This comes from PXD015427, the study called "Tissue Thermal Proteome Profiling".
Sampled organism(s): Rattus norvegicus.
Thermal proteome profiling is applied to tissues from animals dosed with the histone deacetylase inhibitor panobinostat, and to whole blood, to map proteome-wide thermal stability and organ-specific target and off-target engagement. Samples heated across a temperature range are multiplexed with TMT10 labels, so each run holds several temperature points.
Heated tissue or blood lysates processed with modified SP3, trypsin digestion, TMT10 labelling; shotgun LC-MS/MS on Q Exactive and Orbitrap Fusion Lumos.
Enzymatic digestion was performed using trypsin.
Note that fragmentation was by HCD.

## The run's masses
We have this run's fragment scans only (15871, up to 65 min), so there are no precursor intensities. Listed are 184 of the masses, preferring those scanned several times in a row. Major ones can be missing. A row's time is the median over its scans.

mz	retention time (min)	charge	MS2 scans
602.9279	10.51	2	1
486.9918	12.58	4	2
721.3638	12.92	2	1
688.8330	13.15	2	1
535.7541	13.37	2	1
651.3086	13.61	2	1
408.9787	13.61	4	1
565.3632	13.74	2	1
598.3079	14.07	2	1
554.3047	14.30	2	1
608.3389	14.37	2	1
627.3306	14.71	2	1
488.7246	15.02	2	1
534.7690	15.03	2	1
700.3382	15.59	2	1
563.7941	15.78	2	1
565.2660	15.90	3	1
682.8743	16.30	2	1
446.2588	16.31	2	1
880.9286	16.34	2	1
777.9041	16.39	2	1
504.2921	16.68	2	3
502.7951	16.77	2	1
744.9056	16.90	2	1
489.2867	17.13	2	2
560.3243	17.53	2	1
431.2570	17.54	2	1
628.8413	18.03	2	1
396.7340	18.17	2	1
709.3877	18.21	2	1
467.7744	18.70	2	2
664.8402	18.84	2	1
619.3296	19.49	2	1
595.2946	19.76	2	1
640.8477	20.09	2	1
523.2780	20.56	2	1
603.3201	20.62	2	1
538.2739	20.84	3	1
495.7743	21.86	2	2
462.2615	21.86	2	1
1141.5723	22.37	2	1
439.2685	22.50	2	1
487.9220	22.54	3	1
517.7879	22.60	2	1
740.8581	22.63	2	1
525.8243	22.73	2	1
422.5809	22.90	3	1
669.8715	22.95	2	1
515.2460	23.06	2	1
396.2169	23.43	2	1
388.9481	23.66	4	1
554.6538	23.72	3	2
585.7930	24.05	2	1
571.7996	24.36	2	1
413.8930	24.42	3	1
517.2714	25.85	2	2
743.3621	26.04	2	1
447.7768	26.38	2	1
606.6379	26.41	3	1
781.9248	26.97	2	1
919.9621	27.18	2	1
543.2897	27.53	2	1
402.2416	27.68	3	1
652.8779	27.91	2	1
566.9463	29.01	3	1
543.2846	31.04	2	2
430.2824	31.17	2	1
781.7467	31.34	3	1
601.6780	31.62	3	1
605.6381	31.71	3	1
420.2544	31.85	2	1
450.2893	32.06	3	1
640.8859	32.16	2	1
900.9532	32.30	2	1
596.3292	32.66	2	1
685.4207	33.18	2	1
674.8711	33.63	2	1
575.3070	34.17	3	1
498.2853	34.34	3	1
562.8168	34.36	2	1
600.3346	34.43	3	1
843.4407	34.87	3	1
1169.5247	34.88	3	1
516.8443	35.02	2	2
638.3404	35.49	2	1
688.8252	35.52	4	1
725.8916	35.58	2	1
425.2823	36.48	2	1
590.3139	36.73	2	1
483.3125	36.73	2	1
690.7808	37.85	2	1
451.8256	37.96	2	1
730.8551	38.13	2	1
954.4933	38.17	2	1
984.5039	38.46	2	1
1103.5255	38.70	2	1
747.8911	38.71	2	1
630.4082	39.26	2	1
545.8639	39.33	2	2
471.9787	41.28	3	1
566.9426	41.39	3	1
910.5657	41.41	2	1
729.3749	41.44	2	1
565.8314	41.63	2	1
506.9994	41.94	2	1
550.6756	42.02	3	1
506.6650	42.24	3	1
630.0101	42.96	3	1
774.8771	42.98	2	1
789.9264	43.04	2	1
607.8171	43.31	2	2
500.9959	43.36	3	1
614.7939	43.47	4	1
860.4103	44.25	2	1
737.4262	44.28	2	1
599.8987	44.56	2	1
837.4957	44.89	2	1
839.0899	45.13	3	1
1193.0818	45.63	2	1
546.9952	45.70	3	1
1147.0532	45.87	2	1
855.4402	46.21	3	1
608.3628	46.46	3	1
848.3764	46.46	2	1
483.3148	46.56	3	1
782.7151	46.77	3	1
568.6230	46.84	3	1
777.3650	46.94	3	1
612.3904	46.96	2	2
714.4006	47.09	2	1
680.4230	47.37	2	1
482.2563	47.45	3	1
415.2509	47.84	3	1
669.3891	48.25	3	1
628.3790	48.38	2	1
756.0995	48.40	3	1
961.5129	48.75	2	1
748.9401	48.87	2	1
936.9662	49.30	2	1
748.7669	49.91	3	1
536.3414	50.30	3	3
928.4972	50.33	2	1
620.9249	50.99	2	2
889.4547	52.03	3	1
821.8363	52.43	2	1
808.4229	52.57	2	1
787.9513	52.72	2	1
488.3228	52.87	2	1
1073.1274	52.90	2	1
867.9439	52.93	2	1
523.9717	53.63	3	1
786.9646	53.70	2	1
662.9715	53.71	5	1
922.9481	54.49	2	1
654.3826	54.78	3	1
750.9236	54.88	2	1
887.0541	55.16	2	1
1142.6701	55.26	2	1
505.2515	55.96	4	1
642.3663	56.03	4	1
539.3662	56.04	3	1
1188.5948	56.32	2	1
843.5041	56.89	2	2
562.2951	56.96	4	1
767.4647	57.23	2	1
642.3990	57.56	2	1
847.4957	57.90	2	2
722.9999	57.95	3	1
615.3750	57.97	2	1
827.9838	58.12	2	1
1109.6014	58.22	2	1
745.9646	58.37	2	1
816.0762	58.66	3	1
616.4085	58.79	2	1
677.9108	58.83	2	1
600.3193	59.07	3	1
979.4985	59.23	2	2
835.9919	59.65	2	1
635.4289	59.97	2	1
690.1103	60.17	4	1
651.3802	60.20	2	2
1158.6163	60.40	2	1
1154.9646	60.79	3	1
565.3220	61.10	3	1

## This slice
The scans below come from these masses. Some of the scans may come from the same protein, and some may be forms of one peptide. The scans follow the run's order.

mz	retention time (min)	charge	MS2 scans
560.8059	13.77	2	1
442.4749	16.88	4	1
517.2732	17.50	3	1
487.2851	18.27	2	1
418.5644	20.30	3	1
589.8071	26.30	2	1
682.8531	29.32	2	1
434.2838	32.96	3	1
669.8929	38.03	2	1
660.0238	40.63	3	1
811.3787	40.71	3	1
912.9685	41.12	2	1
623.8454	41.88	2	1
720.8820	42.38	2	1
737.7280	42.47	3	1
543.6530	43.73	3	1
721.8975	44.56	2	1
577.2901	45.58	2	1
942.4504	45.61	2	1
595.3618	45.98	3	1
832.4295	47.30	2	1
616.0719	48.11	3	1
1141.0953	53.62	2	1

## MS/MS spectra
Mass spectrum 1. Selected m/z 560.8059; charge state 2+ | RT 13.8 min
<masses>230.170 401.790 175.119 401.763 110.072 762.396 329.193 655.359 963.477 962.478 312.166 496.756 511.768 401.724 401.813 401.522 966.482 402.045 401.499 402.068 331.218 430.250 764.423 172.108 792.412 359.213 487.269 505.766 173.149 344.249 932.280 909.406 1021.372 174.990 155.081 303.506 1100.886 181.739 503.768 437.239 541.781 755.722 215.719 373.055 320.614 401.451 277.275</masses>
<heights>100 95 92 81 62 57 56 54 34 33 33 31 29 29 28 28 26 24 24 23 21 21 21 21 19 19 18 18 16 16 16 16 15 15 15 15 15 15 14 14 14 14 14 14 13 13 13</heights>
Candidate sequences:
* [TMT6plex]-EAGPAHPGR, near certain, 98%
Annotated peaks: y1 +R 175.119, y3 +PG 329.193, y8 762.396, b1 +[TMT6plex]-E 359.213, b2 +A 430.250, b3 +G 487.269, b5 +PA 655.359, b6 +H 792.412, y3-NH3 312.166, a1 331.218, a6 764.423, Imm-H 110.072, whole tag 230.170

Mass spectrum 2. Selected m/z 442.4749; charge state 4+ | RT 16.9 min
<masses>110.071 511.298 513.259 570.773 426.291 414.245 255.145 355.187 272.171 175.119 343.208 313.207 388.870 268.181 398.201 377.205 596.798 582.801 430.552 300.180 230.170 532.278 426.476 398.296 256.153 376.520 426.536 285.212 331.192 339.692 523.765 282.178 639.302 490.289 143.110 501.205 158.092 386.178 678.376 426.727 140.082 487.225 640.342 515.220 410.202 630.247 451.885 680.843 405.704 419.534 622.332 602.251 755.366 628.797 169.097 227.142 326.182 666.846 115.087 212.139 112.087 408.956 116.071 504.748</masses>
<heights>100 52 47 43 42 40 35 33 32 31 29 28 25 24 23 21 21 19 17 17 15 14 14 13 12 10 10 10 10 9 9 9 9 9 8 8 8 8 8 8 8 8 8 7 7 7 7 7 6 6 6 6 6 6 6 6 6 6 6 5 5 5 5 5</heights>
Candidate sequences:
* [TMT6plex]-M[Oxidation]LHDNRDEPAAPR, near certain, 99%
Annotated peaks: y1 +R 175.119, y2 +P 272.171, y3 +A 343.208, y4 +A 414.245, y5 +P 511.298, y5++ 256.153, y6 +E 640.342, y7 +D 755.366, y9++ +NR 513.259, y10++ +D 570.773, y11++ +H 639.302, y11+++ 426.536, b1 +[TMT6plex]-M[Oxidation] 377.205, b2 +L 490.289, b7+++ 376.520, b8++ +E 628.797, b8+++ 419.534, b9+++ +P 451.885, y1-NH3 158.092, y2-NH3 255.145, y3-NH3 326.182, y6-H2O 622.332, y9-NH3++ 504.748, b2-CH4SO 426.291, b4-CH4SO 678.376, precursor-CH4SO++++ 426.476, internal PA 169.097, internal DNR 386.178, internal DNRD 501.205, internal NRDE 515.220, Imm-H 110.071, Imm-R-NH3 112.087, whole tag 230.170, precursor-CH4SO++++ M+1 426.727

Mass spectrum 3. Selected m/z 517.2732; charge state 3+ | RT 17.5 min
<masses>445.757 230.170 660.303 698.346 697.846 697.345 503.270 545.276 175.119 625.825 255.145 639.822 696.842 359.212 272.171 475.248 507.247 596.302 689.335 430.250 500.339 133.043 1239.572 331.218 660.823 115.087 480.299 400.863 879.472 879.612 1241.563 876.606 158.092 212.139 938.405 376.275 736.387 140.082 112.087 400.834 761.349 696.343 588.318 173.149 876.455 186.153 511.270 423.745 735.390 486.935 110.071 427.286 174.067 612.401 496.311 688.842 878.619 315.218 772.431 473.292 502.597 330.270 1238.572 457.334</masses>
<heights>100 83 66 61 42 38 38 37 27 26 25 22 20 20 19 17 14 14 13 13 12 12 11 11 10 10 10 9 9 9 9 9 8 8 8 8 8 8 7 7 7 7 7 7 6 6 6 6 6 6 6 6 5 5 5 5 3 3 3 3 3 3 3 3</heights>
Candidate sequences:
* [TMT6plex]-EADDTC[Carbamidomethyl]K[TMT6plex]PR, near certain, 99%
Annotated peaks: y1 +R 175.119, y2 +P 272.171, y3++ +K[TMT6plex] 315.218, y5++ +TC[Carbamidomethyl] 445.757, y6++ +D 503.270, y8++ +AD 596.302, b1 +[TMT6plex]-E 359.212, b2 +A 430.250, b3 +D 545.276, b4 +D 660.303, b5 +T 761.349, b7++ +C[Carbamidomethyl]K[TMT6plex] 639.822, y1-NH3 158.092, y2-NH3 255.145, y3-NH3 612.401, y4-NH3 772.431, a1 331.218, precursor-H2O+++ 511.270, Imm-R-NH3 112.087, Imm-C(cam) 133.043, whole tag 230.170

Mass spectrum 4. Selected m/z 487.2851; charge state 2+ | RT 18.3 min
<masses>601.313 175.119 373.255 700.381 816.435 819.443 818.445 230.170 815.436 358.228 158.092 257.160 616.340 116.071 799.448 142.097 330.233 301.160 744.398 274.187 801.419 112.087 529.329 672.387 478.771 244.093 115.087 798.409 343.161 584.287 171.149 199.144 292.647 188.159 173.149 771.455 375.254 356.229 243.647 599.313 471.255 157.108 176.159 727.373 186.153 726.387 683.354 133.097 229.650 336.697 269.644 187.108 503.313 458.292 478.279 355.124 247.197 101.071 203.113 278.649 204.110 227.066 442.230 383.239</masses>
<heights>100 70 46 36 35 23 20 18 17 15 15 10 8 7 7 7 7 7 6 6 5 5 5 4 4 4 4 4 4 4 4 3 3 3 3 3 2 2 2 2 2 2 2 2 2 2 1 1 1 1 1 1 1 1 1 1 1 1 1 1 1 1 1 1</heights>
Candidate sequences: no peptide assigned

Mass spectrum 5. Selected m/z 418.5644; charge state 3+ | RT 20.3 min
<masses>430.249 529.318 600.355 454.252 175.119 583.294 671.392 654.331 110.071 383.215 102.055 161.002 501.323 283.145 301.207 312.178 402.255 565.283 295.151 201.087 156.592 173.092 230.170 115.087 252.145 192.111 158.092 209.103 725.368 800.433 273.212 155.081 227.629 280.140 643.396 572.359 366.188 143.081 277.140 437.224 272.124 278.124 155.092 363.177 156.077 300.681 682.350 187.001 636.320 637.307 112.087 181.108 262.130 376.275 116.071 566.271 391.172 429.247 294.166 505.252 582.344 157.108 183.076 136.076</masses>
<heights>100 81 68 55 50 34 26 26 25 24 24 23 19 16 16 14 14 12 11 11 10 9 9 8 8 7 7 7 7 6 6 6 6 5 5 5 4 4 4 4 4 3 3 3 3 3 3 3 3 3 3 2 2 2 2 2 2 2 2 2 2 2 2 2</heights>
Candidate sequences:
* [TMT6plex]-AEVAAEAAHR, near certain, 99%
Annotated peaks: y1 +R 175.119, y2 +H 312.178, y2++ 156.592, y3 +A 383.215, y3++ 192.111, y4 +A 454.252, y4++ 227.629, y5 +E 583.294, y6 +A 654.331, y7 +A 725.368, b1 +[TMT6plex]-A 301.207, b2 +E 430.249, b3 +V 529.318, b4 +A 600.355, b5 +A 671.392, b6 +E 800.433, y1-H2O 157.108, y1-NH3 158.092, y2-H2O 294.166, y2-NH3 295.151, y3-NH3 366.188, y4-NH3 437.224, y5-H2O 565.283, y5-NH3 566.271, y5-H2O++ 283.145, y6-H2O 636.320, y6-NH3 637.307, b4-H2O 582.344, a1 273.212, a2 402.255, a3 501.323, a4 572.359, a5 643.396, internal AA-CO 115.087, internal AA 143.081, internal AE-CO 173.092, internal AH-CO 181.108, internal AE-H2O 183.076, internal AE 201.087, internal AH 209.103, internal AAE 272.124, internal AAH 280.140, Imm-E 102.055, Imm-H 110.071, Imm-R-NH3 112.087, whole tag 230.170

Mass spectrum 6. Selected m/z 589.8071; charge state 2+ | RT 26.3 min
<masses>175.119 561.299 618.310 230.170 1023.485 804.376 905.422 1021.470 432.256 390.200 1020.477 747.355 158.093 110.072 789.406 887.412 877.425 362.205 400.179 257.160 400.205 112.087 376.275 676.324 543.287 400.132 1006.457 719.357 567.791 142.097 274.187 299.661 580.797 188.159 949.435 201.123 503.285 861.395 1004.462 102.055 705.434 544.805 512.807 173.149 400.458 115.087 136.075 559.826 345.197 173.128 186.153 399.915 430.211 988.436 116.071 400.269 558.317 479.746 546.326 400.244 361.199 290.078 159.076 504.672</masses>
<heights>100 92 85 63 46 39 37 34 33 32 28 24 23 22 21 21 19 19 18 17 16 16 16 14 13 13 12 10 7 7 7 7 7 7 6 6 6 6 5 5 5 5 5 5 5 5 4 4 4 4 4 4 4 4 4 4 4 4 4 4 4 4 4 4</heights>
Candidate sequences:
* [TMT6plex]-C[Carbamidomethyl]LDEGTVR, near certain, 99%
Annotated peaks: y1 +R 175.119, y2 +V 274.187, y4 +GT 432.256, y5 +E 561.299, y6 +D 676.324, y7 +L 789.406, b1 +[TMT6plex]-C[Carbamidomethyl] 390.200, b2 +L 503.285, b3 +D 618.310, b4 +E 747.355, b5 +G 804.376, b6 +T 905.422, y1-NH3 158.093, y2-NH3 257.160, y5-H2O 543.287, b6-H2O 887.412, a1 362.205, a4 719.357, a6 877.425, precursor-H2O++ 580.797, internal GT 159.076, internal TV-CO 173.128, internal TV 201.123, Imm-E 102.055, Imm-R-NH3 112.087, whole tag 230.170

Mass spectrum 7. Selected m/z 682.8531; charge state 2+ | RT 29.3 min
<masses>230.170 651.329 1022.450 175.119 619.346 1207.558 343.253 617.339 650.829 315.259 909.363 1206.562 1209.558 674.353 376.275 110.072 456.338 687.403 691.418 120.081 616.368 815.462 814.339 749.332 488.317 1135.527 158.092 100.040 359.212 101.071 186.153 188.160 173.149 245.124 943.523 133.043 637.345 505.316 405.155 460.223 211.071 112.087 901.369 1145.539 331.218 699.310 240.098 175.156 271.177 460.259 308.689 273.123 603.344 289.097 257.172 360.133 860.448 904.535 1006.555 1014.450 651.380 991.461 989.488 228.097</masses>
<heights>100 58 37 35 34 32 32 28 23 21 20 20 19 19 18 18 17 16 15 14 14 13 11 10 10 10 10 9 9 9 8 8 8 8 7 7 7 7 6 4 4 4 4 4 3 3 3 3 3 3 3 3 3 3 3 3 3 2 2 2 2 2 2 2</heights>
Candidate sequences:
* [TMT6plex]-IIC[Carbamidomethyl]AQQC[Carbamidomethyl]SR, near certain, 99%
Annotated peaks: y1 +R 175.119, y6 749.332, y7 +C[Carbamidomethyl] 909.363, y8 +I 1022.450, b1 +[TMT6plex]-I 343.253, b2 +I 456.338, b3 +C[Carbamidomethyl] 616.368, b4 +A 687.403, b5 +Q 815.462, b6 +Q 943.523, y1-NH3 158.092, y2-NH3 245.124, y3-NH3 405.155, a1 315.259, internal C[Carbamidomethyl]AQ 360.133, Imm-Q 101.071, Imm-R-NH3 112.087, Imm-C(cam) 133.043, whole tag 230.170

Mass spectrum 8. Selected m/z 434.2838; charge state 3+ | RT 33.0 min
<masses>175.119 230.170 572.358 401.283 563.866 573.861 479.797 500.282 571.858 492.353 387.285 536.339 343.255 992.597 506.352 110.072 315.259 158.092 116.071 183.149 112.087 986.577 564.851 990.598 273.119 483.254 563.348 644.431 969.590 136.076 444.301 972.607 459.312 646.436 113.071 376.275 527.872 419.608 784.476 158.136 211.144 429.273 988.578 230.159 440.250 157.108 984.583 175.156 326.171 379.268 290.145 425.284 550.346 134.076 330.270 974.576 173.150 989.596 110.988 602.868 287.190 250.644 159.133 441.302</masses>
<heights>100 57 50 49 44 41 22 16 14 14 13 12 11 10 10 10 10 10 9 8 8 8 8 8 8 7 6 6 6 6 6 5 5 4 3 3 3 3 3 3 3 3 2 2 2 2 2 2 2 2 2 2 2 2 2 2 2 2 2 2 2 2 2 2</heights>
Candidate sequences:
* [TMT6plex]-ITK[TMT6plex]PLDR, near certain, 98%
Annotated peaks: y1 +R 175.119, y2 +D 290.145, y4 +PL 500.282, y4++ 250.644, y5++ +K[TMT6plex] 429.273, y6++ +T 479.797, b1 +[TMT6plex]-I 343.255, b2 +T 444.301, b3++ +K[TMT6plex] 401.283, b5++ +PL 506.352, b6++ +D 563.866, y1-H2O 157.108, y1-NH3 158.092, y2-NH3 273.119, y4-NH3 483.254, a1 315.259, internal PL-CO 183.149, internal PL 211.144, internal PLD 326.171, internal TK[TMT6plex]-H2O 441.302, internal TK[TMT6plex] 459.312, Imm-R-NH3 112.087, whole tag 230.170

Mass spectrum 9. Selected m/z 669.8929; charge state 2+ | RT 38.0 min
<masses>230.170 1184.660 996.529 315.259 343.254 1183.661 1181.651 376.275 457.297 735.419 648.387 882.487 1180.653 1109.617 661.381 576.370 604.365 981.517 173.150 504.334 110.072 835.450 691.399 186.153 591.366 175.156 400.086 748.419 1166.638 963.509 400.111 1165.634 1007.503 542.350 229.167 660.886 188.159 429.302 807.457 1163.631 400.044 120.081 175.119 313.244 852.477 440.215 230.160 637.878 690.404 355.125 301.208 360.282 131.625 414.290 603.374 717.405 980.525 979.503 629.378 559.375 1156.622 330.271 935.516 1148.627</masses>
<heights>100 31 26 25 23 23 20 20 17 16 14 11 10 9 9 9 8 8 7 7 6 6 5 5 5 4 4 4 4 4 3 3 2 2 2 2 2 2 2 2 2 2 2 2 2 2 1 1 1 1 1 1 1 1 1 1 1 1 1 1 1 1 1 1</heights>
Candidate sequences:
* [TMT6plex]-INFSGSQK[TMT6plex], near certain, 99%
Annotated peaks: y1 +K[TMT6plex] 376.275, y2 +Q 504.334, y3 +S 591.366, y4 +G 648.387, y5 +S 735.419, y6 +F 882.487, y7 +N 996.529, b1 +[TMT6plex]-I 343.254, b2 +N 457.297, b3 +F 604.365, b4 +S 691.399, b5 +G 748.419, b6 +S 835.450, b7 +Q 963.509, y5-H2O 717.405, y7-NH3 979.503, a1 315.259, a2 429.302, a3 576.370, a6 807.457, a7 935.516, precursor-H2O++ 660.886, precursor-NH3++ 661.381, Imm-F 120.081, whole tag 230.170

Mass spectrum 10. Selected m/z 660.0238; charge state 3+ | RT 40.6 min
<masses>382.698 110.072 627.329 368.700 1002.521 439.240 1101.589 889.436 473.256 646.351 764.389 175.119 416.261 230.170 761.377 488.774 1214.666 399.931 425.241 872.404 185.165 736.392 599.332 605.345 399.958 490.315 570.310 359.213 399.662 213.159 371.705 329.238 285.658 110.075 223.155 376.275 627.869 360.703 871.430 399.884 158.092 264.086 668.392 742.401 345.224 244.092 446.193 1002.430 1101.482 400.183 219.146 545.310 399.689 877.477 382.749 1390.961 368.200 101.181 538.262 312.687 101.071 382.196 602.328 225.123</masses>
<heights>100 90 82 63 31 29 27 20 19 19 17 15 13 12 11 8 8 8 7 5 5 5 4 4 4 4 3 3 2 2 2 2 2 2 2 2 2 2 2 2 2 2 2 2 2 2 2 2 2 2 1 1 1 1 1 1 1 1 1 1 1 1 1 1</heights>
Candidate sequences:
* [TMT6plex]-ENPGHIVIQDTEAAVR, near certain, 99%
Annotated peaks: y1 +R 175.119, y3 +AV 345.224, y4 +A 416.261, y6 +TE 646.351, y7 +D 761.377, y8 +Q 889.436, y9 +I 1002.521, y10 +V 1101.589, y11 +I 1214.666, b1 +[TMT6plex]-E 359.213, b2 +N 473.256, b3 +P 570.310, b4 +G 627.329, b5 +H 764.389, b5++ 382.698, b6 +I 877.477, b6++ 439.240, b7++ +V 488.774, y1-NH3 158.092, y8-H2O 871.430, y8-NH3 872.404, y11-NH3++ 599.332, a5 736.392, internal IV-CO 185.165, internal IV 213.159, internal QD 244.092, Imm-Q 101.071, Imm-H 110.072, whole tag 230.170

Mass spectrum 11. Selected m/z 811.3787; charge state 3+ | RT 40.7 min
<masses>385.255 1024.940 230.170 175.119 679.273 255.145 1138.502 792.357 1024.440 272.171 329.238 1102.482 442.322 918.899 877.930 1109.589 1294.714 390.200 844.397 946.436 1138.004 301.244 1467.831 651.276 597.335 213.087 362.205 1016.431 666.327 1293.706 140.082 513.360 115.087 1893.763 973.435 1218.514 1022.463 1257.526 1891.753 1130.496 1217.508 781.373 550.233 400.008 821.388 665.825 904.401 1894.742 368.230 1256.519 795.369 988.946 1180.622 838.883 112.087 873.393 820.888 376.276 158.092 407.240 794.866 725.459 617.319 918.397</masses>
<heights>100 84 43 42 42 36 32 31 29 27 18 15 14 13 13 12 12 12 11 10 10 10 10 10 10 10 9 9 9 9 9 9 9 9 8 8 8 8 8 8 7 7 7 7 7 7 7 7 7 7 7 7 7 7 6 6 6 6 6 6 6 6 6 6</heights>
Candidate sequences:
* [TMT6plex]-C[Carbamidomethyl]C[Carbamidomethyl]ELPGLRDEESC[Carbamidomethyl]PDLPR, near certain, 99%
Annotated peaks: y1 +R 175.119, y2 +P 272.171, y3 +L 385.255, y5 +PD 597.335, y7 +SC[Carbamidomethyl] 844.397, y8 +E 973.435, y9 +E 1102.482, y10 +D 1217.508, y14++ 820.888, b1 +[TMT6plex]-C[Carbamidomethyl] 390.200, b2 +C[Carbamidomethyl] 550.233, b3 +E 679.273, b4 +L 792.357, b6 +PG 946.436, b9++ +LRD 665.825, b11++ +EE 794.866, b13++ +SC[Carbamidomethyl] 918.397, b15++ +PD 1024.440, y1-NH3 158.092, y2-NH3 255.145, y3-NH3 368.230, a1 362.205, a3 651.276, internal PD 213.087, Imm-R-NH3 112.087, whole tag 230.170, b9++ M+1 666.327, b11++ M+1 795.369, y14++ M+1 821.388, y10 M+1 1218.514

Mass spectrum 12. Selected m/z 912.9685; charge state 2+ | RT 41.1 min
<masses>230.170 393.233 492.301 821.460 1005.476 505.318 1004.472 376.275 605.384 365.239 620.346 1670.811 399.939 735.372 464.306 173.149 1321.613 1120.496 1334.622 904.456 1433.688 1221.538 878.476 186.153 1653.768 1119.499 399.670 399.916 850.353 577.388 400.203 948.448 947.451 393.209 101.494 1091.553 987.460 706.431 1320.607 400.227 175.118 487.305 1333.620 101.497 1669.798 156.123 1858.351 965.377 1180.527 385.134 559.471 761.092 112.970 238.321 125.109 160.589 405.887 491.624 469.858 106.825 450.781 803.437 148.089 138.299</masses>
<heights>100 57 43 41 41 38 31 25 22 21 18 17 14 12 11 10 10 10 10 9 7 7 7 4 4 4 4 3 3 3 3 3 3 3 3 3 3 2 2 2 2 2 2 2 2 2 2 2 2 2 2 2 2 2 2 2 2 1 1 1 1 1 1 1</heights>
Candidate sequences:
* [TMT6plex]-YVLTDGPDDDEK[TMT6plex], near certain, 99%
Annotated peaks: y1 +K[TMT6plex] 376.275, y2 +E 505.318, y3 +D 620.346, y4 +D 735.372, y6 +PD 947.451, y7 +G 1004.472, y8 +D 1119.499, y10 +LT 1333.620, b1 +[TMT6plex]-Y 393.233, b2 +V 492.301, b3 +L 605.384, b4 +T 706.431, b5 +D 821.460, b6 +G 878.476, b10 1320.607, y2-H2O 487.305, a1 365.239, a2 464.306, a3 577.388, precursor-NH3++ 904.456, internal DGPD 385.134, whole tag 230.170, y6 M+1 948.448

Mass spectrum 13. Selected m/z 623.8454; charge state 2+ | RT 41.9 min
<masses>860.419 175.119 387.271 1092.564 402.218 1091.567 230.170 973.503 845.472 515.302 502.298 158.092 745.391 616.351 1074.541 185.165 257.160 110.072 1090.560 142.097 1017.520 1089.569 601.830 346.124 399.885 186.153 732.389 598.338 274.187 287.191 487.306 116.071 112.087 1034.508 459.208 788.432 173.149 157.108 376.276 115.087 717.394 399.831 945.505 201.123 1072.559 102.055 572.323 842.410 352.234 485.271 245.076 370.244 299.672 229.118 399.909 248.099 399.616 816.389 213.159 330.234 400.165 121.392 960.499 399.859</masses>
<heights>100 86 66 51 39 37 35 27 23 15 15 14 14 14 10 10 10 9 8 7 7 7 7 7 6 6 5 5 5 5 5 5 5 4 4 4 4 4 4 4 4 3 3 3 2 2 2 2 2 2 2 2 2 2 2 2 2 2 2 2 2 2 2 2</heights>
Candidate sequences:
* [TMT6plex]-GDITEDLVR, near certain, 99%
Annotated peaks: y1 +R 175.119, y2 +V 274.187, y3 +L 387.271, y4 +D 502.298, y6 +TE 732.389, y7 +I 845.472, y8 +D 960.499, b1 +[TMT6plex]-G 287.191, b2 +D 402.218, b3 +I 515.302, b4 +T 616.351, b5 +E 745.391, b6 +D 860.419, b7 +L 973.503, y1-H2O 157.108, y1-NH3 158.092, y2-NH3 257.160, y3-NH3 370.244, y4-NH3 485.271, b4-H2O 598.338, b6-H2O 842.410, a3 487.306, a5 717.394, a7 945.505, internal LV-CO 185.165, internal DI-CO 201.123, internal LV 213.159, internal DI 229.118, internal ED 245.076, internal TED 346.124, internal DITE 459.208, Imm-E 102.055, Imm-R-NH3 112.087, whole tag 230.170

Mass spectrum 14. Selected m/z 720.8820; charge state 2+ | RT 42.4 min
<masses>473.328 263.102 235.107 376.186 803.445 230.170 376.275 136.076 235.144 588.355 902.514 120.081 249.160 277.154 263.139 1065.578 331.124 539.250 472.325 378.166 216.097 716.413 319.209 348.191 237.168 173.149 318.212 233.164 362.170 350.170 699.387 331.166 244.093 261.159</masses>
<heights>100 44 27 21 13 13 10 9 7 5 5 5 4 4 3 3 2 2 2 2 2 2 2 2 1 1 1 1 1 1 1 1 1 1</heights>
Candidate sequences:
* DFIYVSQDPK[TMT6plex], near certain, 99%
Annotated peaks: y1 +K[TMT6plex] 376.275, y2 +P 473.328, y3 +D 588.355, y4 +Q 716.413, y5 +S 803.445, y6 +V 902.514, y7 +Y 1065.578, b2 +DF 263.102, b3 +I 376.186, b4 +Y 539.250, y4-NH3 699.387, a2 235.107, a3 348.191, internal SQ 216.097, internal FI-CO 233.164, internal YV-CO 235.144, internal QD 244.093, internal IY-CO 249.160, internal FI 261.159, internal YV 263.139, internal IY 277.154, internal SQD 331.124, internal YVS 350.170, Imm-F 120.081, Imm-Y 136.076, whole tag 230.170

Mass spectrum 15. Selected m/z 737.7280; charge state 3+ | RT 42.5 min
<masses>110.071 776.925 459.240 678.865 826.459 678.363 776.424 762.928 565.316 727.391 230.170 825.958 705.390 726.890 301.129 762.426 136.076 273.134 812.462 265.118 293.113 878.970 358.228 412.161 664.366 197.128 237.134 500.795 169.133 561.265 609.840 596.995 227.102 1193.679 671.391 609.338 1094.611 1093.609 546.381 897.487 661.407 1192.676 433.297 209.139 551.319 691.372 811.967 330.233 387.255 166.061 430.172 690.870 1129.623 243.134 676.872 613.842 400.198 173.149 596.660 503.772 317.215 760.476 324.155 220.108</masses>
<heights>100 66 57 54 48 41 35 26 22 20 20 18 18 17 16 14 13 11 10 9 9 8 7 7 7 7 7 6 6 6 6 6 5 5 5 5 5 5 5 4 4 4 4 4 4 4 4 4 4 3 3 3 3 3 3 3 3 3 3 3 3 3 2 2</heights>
Candidate sequences:
* [TMT6plex]-GGDPSK[TMT6plex]EPEPVVHYEI, near certain, 99%
Annotated peaks: y4 561.265, b3 +[TMT6plex]-GGD 459.240, b6++ +PSK[TMT6plex] 500.795, b7 +E 1129.623, b7++ 565.316, b8++ +P 613.842, b9++ +E 678.363, b10++ +P 726.890, b11++ +V 776.424, b12++ +V 825.958, y2-H2O 243.134, internal PV-CO 169.133, internal PV 197.128, internal VH-CO 209.139, internal EP 227.102, internal VH 237.134, internal YE-CO 265.118, internal HY-CO 273.134, internal YE 293.113, internal HY 301.129, internal PEP 324.155, internal VHY 400.198, internal HYE-H2O 412.161, internal HYE 430.172, internal PSK[TMT6plex]E 671.391, internal PSK[TMT6plex]EPE 897.487, Imm-H 110.071, Imm-Y 136.076, whole tag 230.170, b9++ M+1 678.865, b10++ M+1 727.391, b11++ M+1 776.925

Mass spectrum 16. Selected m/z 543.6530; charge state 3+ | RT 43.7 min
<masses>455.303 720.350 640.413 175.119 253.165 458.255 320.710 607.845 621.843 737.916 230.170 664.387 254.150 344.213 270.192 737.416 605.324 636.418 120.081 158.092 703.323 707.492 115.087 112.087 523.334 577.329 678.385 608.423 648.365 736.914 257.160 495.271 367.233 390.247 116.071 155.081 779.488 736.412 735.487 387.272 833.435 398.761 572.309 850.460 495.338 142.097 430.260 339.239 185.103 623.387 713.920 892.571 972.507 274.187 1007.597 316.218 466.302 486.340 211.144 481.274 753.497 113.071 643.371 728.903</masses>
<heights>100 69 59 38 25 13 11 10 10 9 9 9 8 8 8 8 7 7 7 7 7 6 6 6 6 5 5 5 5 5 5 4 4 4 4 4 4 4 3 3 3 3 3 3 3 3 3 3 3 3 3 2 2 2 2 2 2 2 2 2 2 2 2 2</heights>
Candidate sequences:
* [TMT6plex]-NNFDLRPGVIVR, near certain, 99%
Annotated peaks: y1 +R 175.119, y2 +V 274.187, y3 +I 387.272, y4 +V 486.340, y6 +PG 640.413, y6++ 320.710, y7++ +R 398.761, y8++ +L 455.303, y11++ +NFD 643.371, b1 +[TMT6plex]-N 344.213, b2 +N 458.255, b3 +F 605.324, b4 +D 720.350, b5 +L 833.435, b6++ +R 495.271, b8++ +PG 572.309, b9++ +V 621.843, b10++ +I 678.385, y1-NH3 158.092, y2-NH3 257.160, y6-NH3 623.387, y7-NH3 779.488, y7-NH3++ 390.247, y8-NH3 892.571, y9-NH3 1007.597, b4-NH3 703.323, b6-NH3 972.507, a1 316.218, a2 430.260, a3 577.329, internal PG 155.081, internal PGV 254.150, internal LR 270.192, internal PGVI 367.233, internal PGVIV 466.302, Imm-R-NH3 112.087, Imm-F 120.081, whole tag 230.170

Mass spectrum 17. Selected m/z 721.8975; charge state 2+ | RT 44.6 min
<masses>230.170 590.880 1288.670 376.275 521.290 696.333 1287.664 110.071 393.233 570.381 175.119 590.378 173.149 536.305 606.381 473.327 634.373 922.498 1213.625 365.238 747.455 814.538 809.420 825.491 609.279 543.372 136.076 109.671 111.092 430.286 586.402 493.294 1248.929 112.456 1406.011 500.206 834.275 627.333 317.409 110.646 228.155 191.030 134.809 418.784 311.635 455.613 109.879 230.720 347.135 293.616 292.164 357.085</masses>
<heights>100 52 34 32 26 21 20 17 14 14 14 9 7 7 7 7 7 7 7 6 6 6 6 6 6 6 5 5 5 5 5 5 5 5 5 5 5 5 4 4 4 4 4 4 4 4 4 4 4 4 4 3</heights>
Candidate sequences:
* [TMT6plex]-YQLLC[Carbamidomethyl]C[Carbamidomethyl]K[TMT6plex], near certain, 99%
Annotated peaks: y1 +K[TMT6plex] 376.275, y2 +C[Carbamidomethyl] 536.305, y3 +C[Carbamidomethyl] 696.333, y4 +L 809.420, y5 +L 922.498, b1 +[TMT6plex]-Y 393.233, b2 +Q 521.290, b3 +L 634.373, b4 +L 747.455, a1 365.238, a2 493.294, a3 606.381, Imm-Y 136.076, whole tag 230.170

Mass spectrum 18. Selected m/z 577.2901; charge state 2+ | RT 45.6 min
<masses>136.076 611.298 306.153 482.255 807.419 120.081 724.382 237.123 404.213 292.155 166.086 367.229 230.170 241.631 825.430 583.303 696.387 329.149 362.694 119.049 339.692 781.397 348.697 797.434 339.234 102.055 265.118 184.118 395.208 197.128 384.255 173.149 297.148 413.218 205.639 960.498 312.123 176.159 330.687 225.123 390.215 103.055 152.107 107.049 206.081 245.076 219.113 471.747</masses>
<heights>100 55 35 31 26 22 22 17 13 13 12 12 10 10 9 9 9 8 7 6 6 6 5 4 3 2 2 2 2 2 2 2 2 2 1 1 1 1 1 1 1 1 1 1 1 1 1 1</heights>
Candidate sequences:
* [TMT6plex]-HDELTYF, near certain, 99%
Annotated peaks: y1 +F 166.086, y2 +Y 329.149, b1 +[TMT6plex]-H 367.229, b2 +D 482.255, b3 +E 611.298, b4 +L 724.382, b4++ 362.694, b5 +T 825.430, b5++ 413.218, b5-H2O 807.419, b5-H2O++ 404.213, a1 339.234, a3 583.303, a4 696.387, a5 797.434, internal TY-CO 237.123, internal DE 245.076, internal TY 265.118, Imm-E 102.055, Imm-F 120.081, Imm-Y 136.076, whole tag 230.170

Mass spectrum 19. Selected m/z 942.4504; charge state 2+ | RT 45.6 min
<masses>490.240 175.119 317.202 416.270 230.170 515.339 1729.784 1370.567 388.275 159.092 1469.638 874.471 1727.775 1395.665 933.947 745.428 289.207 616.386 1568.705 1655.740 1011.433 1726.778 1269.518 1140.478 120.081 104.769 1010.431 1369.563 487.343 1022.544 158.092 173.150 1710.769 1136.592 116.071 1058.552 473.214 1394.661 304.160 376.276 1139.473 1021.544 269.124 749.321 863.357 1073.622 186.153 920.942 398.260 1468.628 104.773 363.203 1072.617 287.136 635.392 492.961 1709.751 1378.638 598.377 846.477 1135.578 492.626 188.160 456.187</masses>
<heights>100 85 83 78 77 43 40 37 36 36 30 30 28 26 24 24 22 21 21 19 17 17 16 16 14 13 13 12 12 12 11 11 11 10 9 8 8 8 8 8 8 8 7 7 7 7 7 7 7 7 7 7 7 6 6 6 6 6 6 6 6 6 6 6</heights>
Candidate sequences:
* [TMT6plex]-SVVTEEFNGSDWER, near certain, 99%
Annotated peaks: y1 +R 175.119, y2 +E 304.160, y3 +W 490.240, y6 +GSD 749.321, y7 +N 863.357, y8 +F 1010.431, y9 +E 1139.473, y11 +TE 1369.563, y12 +V 1468.628, b1 +[TMT6plex]-S 317.202, b2 +V 416.270, b3 +V 515.339, b4 +T 616.386, b5 +E 745.428, b6 +E 874.471, b7 +F 1021.544, b8 +N 1135.578, b11 +GSD 1394.661, y1-NH3 158.092, y2-NH3 287.136, y3-NH3 473.214, b2-H2O 398.260, b4-H2O 598.377, a1 289.207, a2 388.275, a3 487.343, a6 846.477, Imm-F 120.081, Imm-W 159.092, whole tag 230.170

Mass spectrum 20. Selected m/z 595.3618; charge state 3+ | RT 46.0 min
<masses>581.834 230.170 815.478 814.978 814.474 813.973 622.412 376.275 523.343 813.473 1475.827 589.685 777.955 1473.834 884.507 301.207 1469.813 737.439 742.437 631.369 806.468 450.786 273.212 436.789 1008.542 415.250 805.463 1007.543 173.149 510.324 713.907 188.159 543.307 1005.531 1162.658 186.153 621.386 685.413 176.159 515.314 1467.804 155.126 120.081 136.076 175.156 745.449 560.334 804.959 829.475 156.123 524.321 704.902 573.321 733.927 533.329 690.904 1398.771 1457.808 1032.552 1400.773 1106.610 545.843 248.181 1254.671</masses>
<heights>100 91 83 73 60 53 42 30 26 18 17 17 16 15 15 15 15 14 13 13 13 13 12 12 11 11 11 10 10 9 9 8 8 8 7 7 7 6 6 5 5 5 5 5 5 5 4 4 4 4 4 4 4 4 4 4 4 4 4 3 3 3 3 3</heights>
Candidate sequences:
* [TMT6plex]-ANQK[TMT6plex]FDVFK[TMT6plex], near certain, 99%
Annotated peaks: y1 +K[TMT6plex] 376.275, y2 +F 523.343, y3 +V 622.412, y4 +D 737.439, y5 +F 884.507, y6++ +K[TMT6plex] 621.386, y7++ +Q 685.413, y8++ +N 742.437, b1 +[TMT6plex]-A 301.207, b2 +N 415.250, b3 +Q 543.307, b4++ +K[TMT6plex] 450.786, b5++ +F 524.321, b6 +D 1162.658, b6++ 581.834, b7++ +V 631.369, b8++ +F 704.902, y8-NH3++ 733.927, b6-NH3++ 573.321, a1 273.212, a3 515.314, precursor-NH3+++ 589.685, Imm-F 120.081, whole tag 230.170

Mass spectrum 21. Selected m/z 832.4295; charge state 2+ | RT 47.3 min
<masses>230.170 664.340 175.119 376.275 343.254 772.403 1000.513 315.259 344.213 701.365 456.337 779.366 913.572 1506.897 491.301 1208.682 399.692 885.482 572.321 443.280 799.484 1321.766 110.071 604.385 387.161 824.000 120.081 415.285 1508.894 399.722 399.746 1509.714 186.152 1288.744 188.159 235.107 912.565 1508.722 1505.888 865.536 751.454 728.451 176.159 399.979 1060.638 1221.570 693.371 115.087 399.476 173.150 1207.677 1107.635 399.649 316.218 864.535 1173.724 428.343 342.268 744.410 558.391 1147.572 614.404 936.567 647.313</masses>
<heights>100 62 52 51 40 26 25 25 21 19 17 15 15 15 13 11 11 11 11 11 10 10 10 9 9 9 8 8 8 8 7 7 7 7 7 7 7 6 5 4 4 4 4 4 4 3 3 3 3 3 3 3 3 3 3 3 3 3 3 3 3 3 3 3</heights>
Candidate sequences: unknown
Seems to contain ions of: [TMT6plex]-IITGNALFIDK[TMT6plex], charge 2, m/z 832.02; its peaks: y1 376.275, b2 456.337, y2 491.301, y3 604.385, b4 614.404, b5 728.451, y4 751.454, b6 799.484, y5 864.535, b7 912.565

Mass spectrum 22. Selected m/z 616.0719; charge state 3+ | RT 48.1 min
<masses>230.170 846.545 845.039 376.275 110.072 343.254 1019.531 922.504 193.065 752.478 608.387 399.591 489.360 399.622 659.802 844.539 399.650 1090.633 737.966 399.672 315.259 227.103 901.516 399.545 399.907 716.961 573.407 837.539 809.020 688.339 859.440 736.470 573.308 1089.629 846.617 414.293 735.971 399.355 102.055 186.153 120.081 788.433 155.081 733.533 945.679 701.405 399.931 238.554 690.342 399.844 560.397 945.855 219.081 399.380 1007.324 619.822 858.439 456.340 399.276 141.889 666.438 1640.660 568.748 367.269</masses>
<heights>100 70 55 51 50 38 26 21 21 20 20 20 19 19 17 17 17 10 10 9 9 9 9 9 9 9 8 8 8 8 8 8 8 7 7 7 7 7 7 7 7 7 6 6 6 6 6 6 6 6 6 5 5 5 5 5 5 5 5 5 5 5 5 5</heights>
Candidate sequences:
* [TMT6plex]-LATGESIVLK[TMT6plex]K[TMT6plex], near certain, 99%
Annotated peaks: y1 +K[TMT6plex] 376.275, y2 +K[TMT6plex] 733.533, y2++ 367.269, y3 +L 846.617, y4 +V 945.679, y6++ +SI 573.407, y8++ +GE 666.438, y9++ +T 716.961, y10++ +A 752.478, b1 +[TMT6plex]-L 343.254, b2 +A 414.293, b5 +TGE 701.405, b6 +S 788.433, b7 +I 901.516, b10++ +VLK[TMT6plex] 735.971, a1 315.259, Imm-E 102.055, whole tag 230.170, b10++ M+1 736.470

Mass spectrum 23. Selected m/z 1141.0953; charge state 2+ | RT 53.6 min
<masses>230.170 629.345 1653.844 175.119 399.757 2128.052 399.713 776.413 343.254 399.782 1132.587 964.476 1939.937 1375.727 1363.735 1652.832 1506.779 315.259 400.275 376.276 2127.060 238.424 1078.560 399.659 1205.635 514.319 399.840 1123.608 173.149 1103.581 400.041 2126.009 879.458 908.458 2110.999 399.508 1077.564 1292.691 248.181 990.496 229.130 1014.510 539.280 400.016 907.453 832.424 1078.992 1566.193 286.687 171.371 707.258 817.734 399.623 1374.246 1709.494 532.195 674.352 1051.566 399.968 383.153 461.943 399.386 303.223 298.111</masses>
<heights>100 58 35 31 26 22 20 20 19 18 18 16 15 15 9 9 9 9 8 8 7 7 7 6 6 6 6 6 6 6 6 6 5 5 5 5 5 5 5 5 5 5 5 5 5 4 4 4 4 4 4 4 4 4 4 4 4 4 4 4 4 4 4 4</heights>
Candidate sequences:
* [TMT6plex]-LGNDFMGLTLASSQAVSNAR, near certain, 99%
Annotated peaks: y1 +R 175.119, y8 832.424, y10 +AS 990.496, y11 +L 1103.581, y16 1652.832, b1 +[TMT6plex]-L 343.254, b2 +G 400.275, b3 +N 514.319, b4 +D 629.345, b5 +F 776.413, b6 +M 907.453, b7 +G 964.476, b8 +L 1077.564, y2-NH3 229.130, a1 315.259, a6 879.458, precursor-NH3++ 1132.587, whole tag 230.170, b6 M+1 908.458, b8 M+1 1078.560

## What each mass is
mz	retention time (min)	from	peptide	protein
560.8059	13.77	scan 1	[TMT6plex]-EAGPAHPGR	Iqsec2
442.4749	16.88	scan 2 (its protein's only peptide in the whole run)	[TMT6plex]-M[Oxidation]LHDNRDEPAAPR	Pdlim3 (rests on one peptide)
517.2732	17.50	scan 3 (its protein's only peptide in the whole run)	[TMT6plex]-EADDTC[Carbamidomethyl]K[TMT6plex]PR	Tep1 (rests on one peptide)
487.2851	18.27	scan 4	unlabelled	-
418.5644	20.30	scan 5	[TMT6plex]-AEVAAEAAHR	Uba7
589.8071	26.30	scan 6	[TMT6plex]-C[Carbamidomethyl]LDEGTVR	Cenpv
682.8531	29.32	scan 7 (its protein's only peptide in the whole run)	[TMT6plex]-IIC[Carbamidomethyl]AQQC[Carbamidomethyl]SR	Egfr (rests on one peptide)
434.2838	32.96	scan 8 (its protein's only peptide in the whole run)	[TMT6plex]-ITK[TMT6plex]PLDR	Col11a1 (rests on one peptide)
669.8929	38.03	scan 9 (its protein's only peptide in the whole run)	[TMT6plex]-INFSGSQK[TMT6plex]	Cd7 (rests on one peptide)
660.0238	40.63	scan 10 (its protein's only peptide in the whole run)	[TMT6plex]-ENPGHIVIQDTEAAVR	Lcor (rests on one peptide)
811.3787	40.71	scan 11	[TMT6plex]-C[Carbamidomethyl]C[Carbamidomethyl]ELPGLRDEESC[Carbamidomethyl]PDLPR	Col14a1
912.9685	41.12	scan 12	[TMT6plex]-YVLTDGPDDDEK[TMT6plex]	Tbce
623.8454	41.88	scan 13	[TMT6plex]-GDITEDLVR	Uba7
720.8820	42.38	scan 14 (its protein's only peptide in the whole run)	DFIYVSQDPK[TMT6plex]	Hadhb (rests on one peptide)
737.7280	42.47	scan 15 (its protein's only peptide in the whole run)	[TMT6plex]-GGDPSK[TMT6plex]EPEPVVHYEI	Ndufb8 (rests on one peptide)
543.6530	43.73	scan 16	[TMT6plex]-NNFDLRPGVIVR	Mat2a
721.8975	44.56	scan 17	[TMT6plex]-YQLLC[Carbamidomethyl]C[Carbamidomethyl]K[TMT6plex]	Tbce
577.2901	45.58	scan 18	[TMT6plex]-HDELTYF	Cstb
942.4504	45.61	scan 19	[TMT6plex]-SVVTEEFNGSDWER	Cenpv
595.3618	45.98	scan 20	[TMT6plex]-ANQK[TMT6plex]FDVFK[TMT6plex]	Cstb
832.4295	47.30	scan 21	unlabelled	-
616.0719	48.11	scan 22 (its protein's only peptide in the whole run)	[TMT6plex]-LATGESIVLK[TMT6plex]K[TMT6plex]	Dclre1c (rests on one peptide)
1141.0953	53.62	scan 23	[TMT6plex]-LGNDFMGLTLASSQAVSNAR	Glod4

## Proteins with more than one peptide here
- Scans 5 and 13: 2 peptides of Ubiquitin-like modifier activating enzyme 7 (Uba7, A0A8I6G652). These scans cover residues 100-108 and 480-489 of its 992 residues.
- Scans 6 and 19: 2 peptides of Centromere protein V (Cenpv, D4A9A3). These scans cover residues 215-236 of its 250 residues.
- Scans 12 and 17: 2 peptides of Tubulin-specific chaperone E (Tbce, Q5FVQ9). These scans cover residues 89-100 and 415-421 of its 524 residues.
- Scans 18 and 20: 2 peptides of Cystatin-B (Cstb, P01041). These scans cover residues 31-39 and 92-98 of its 98 residues.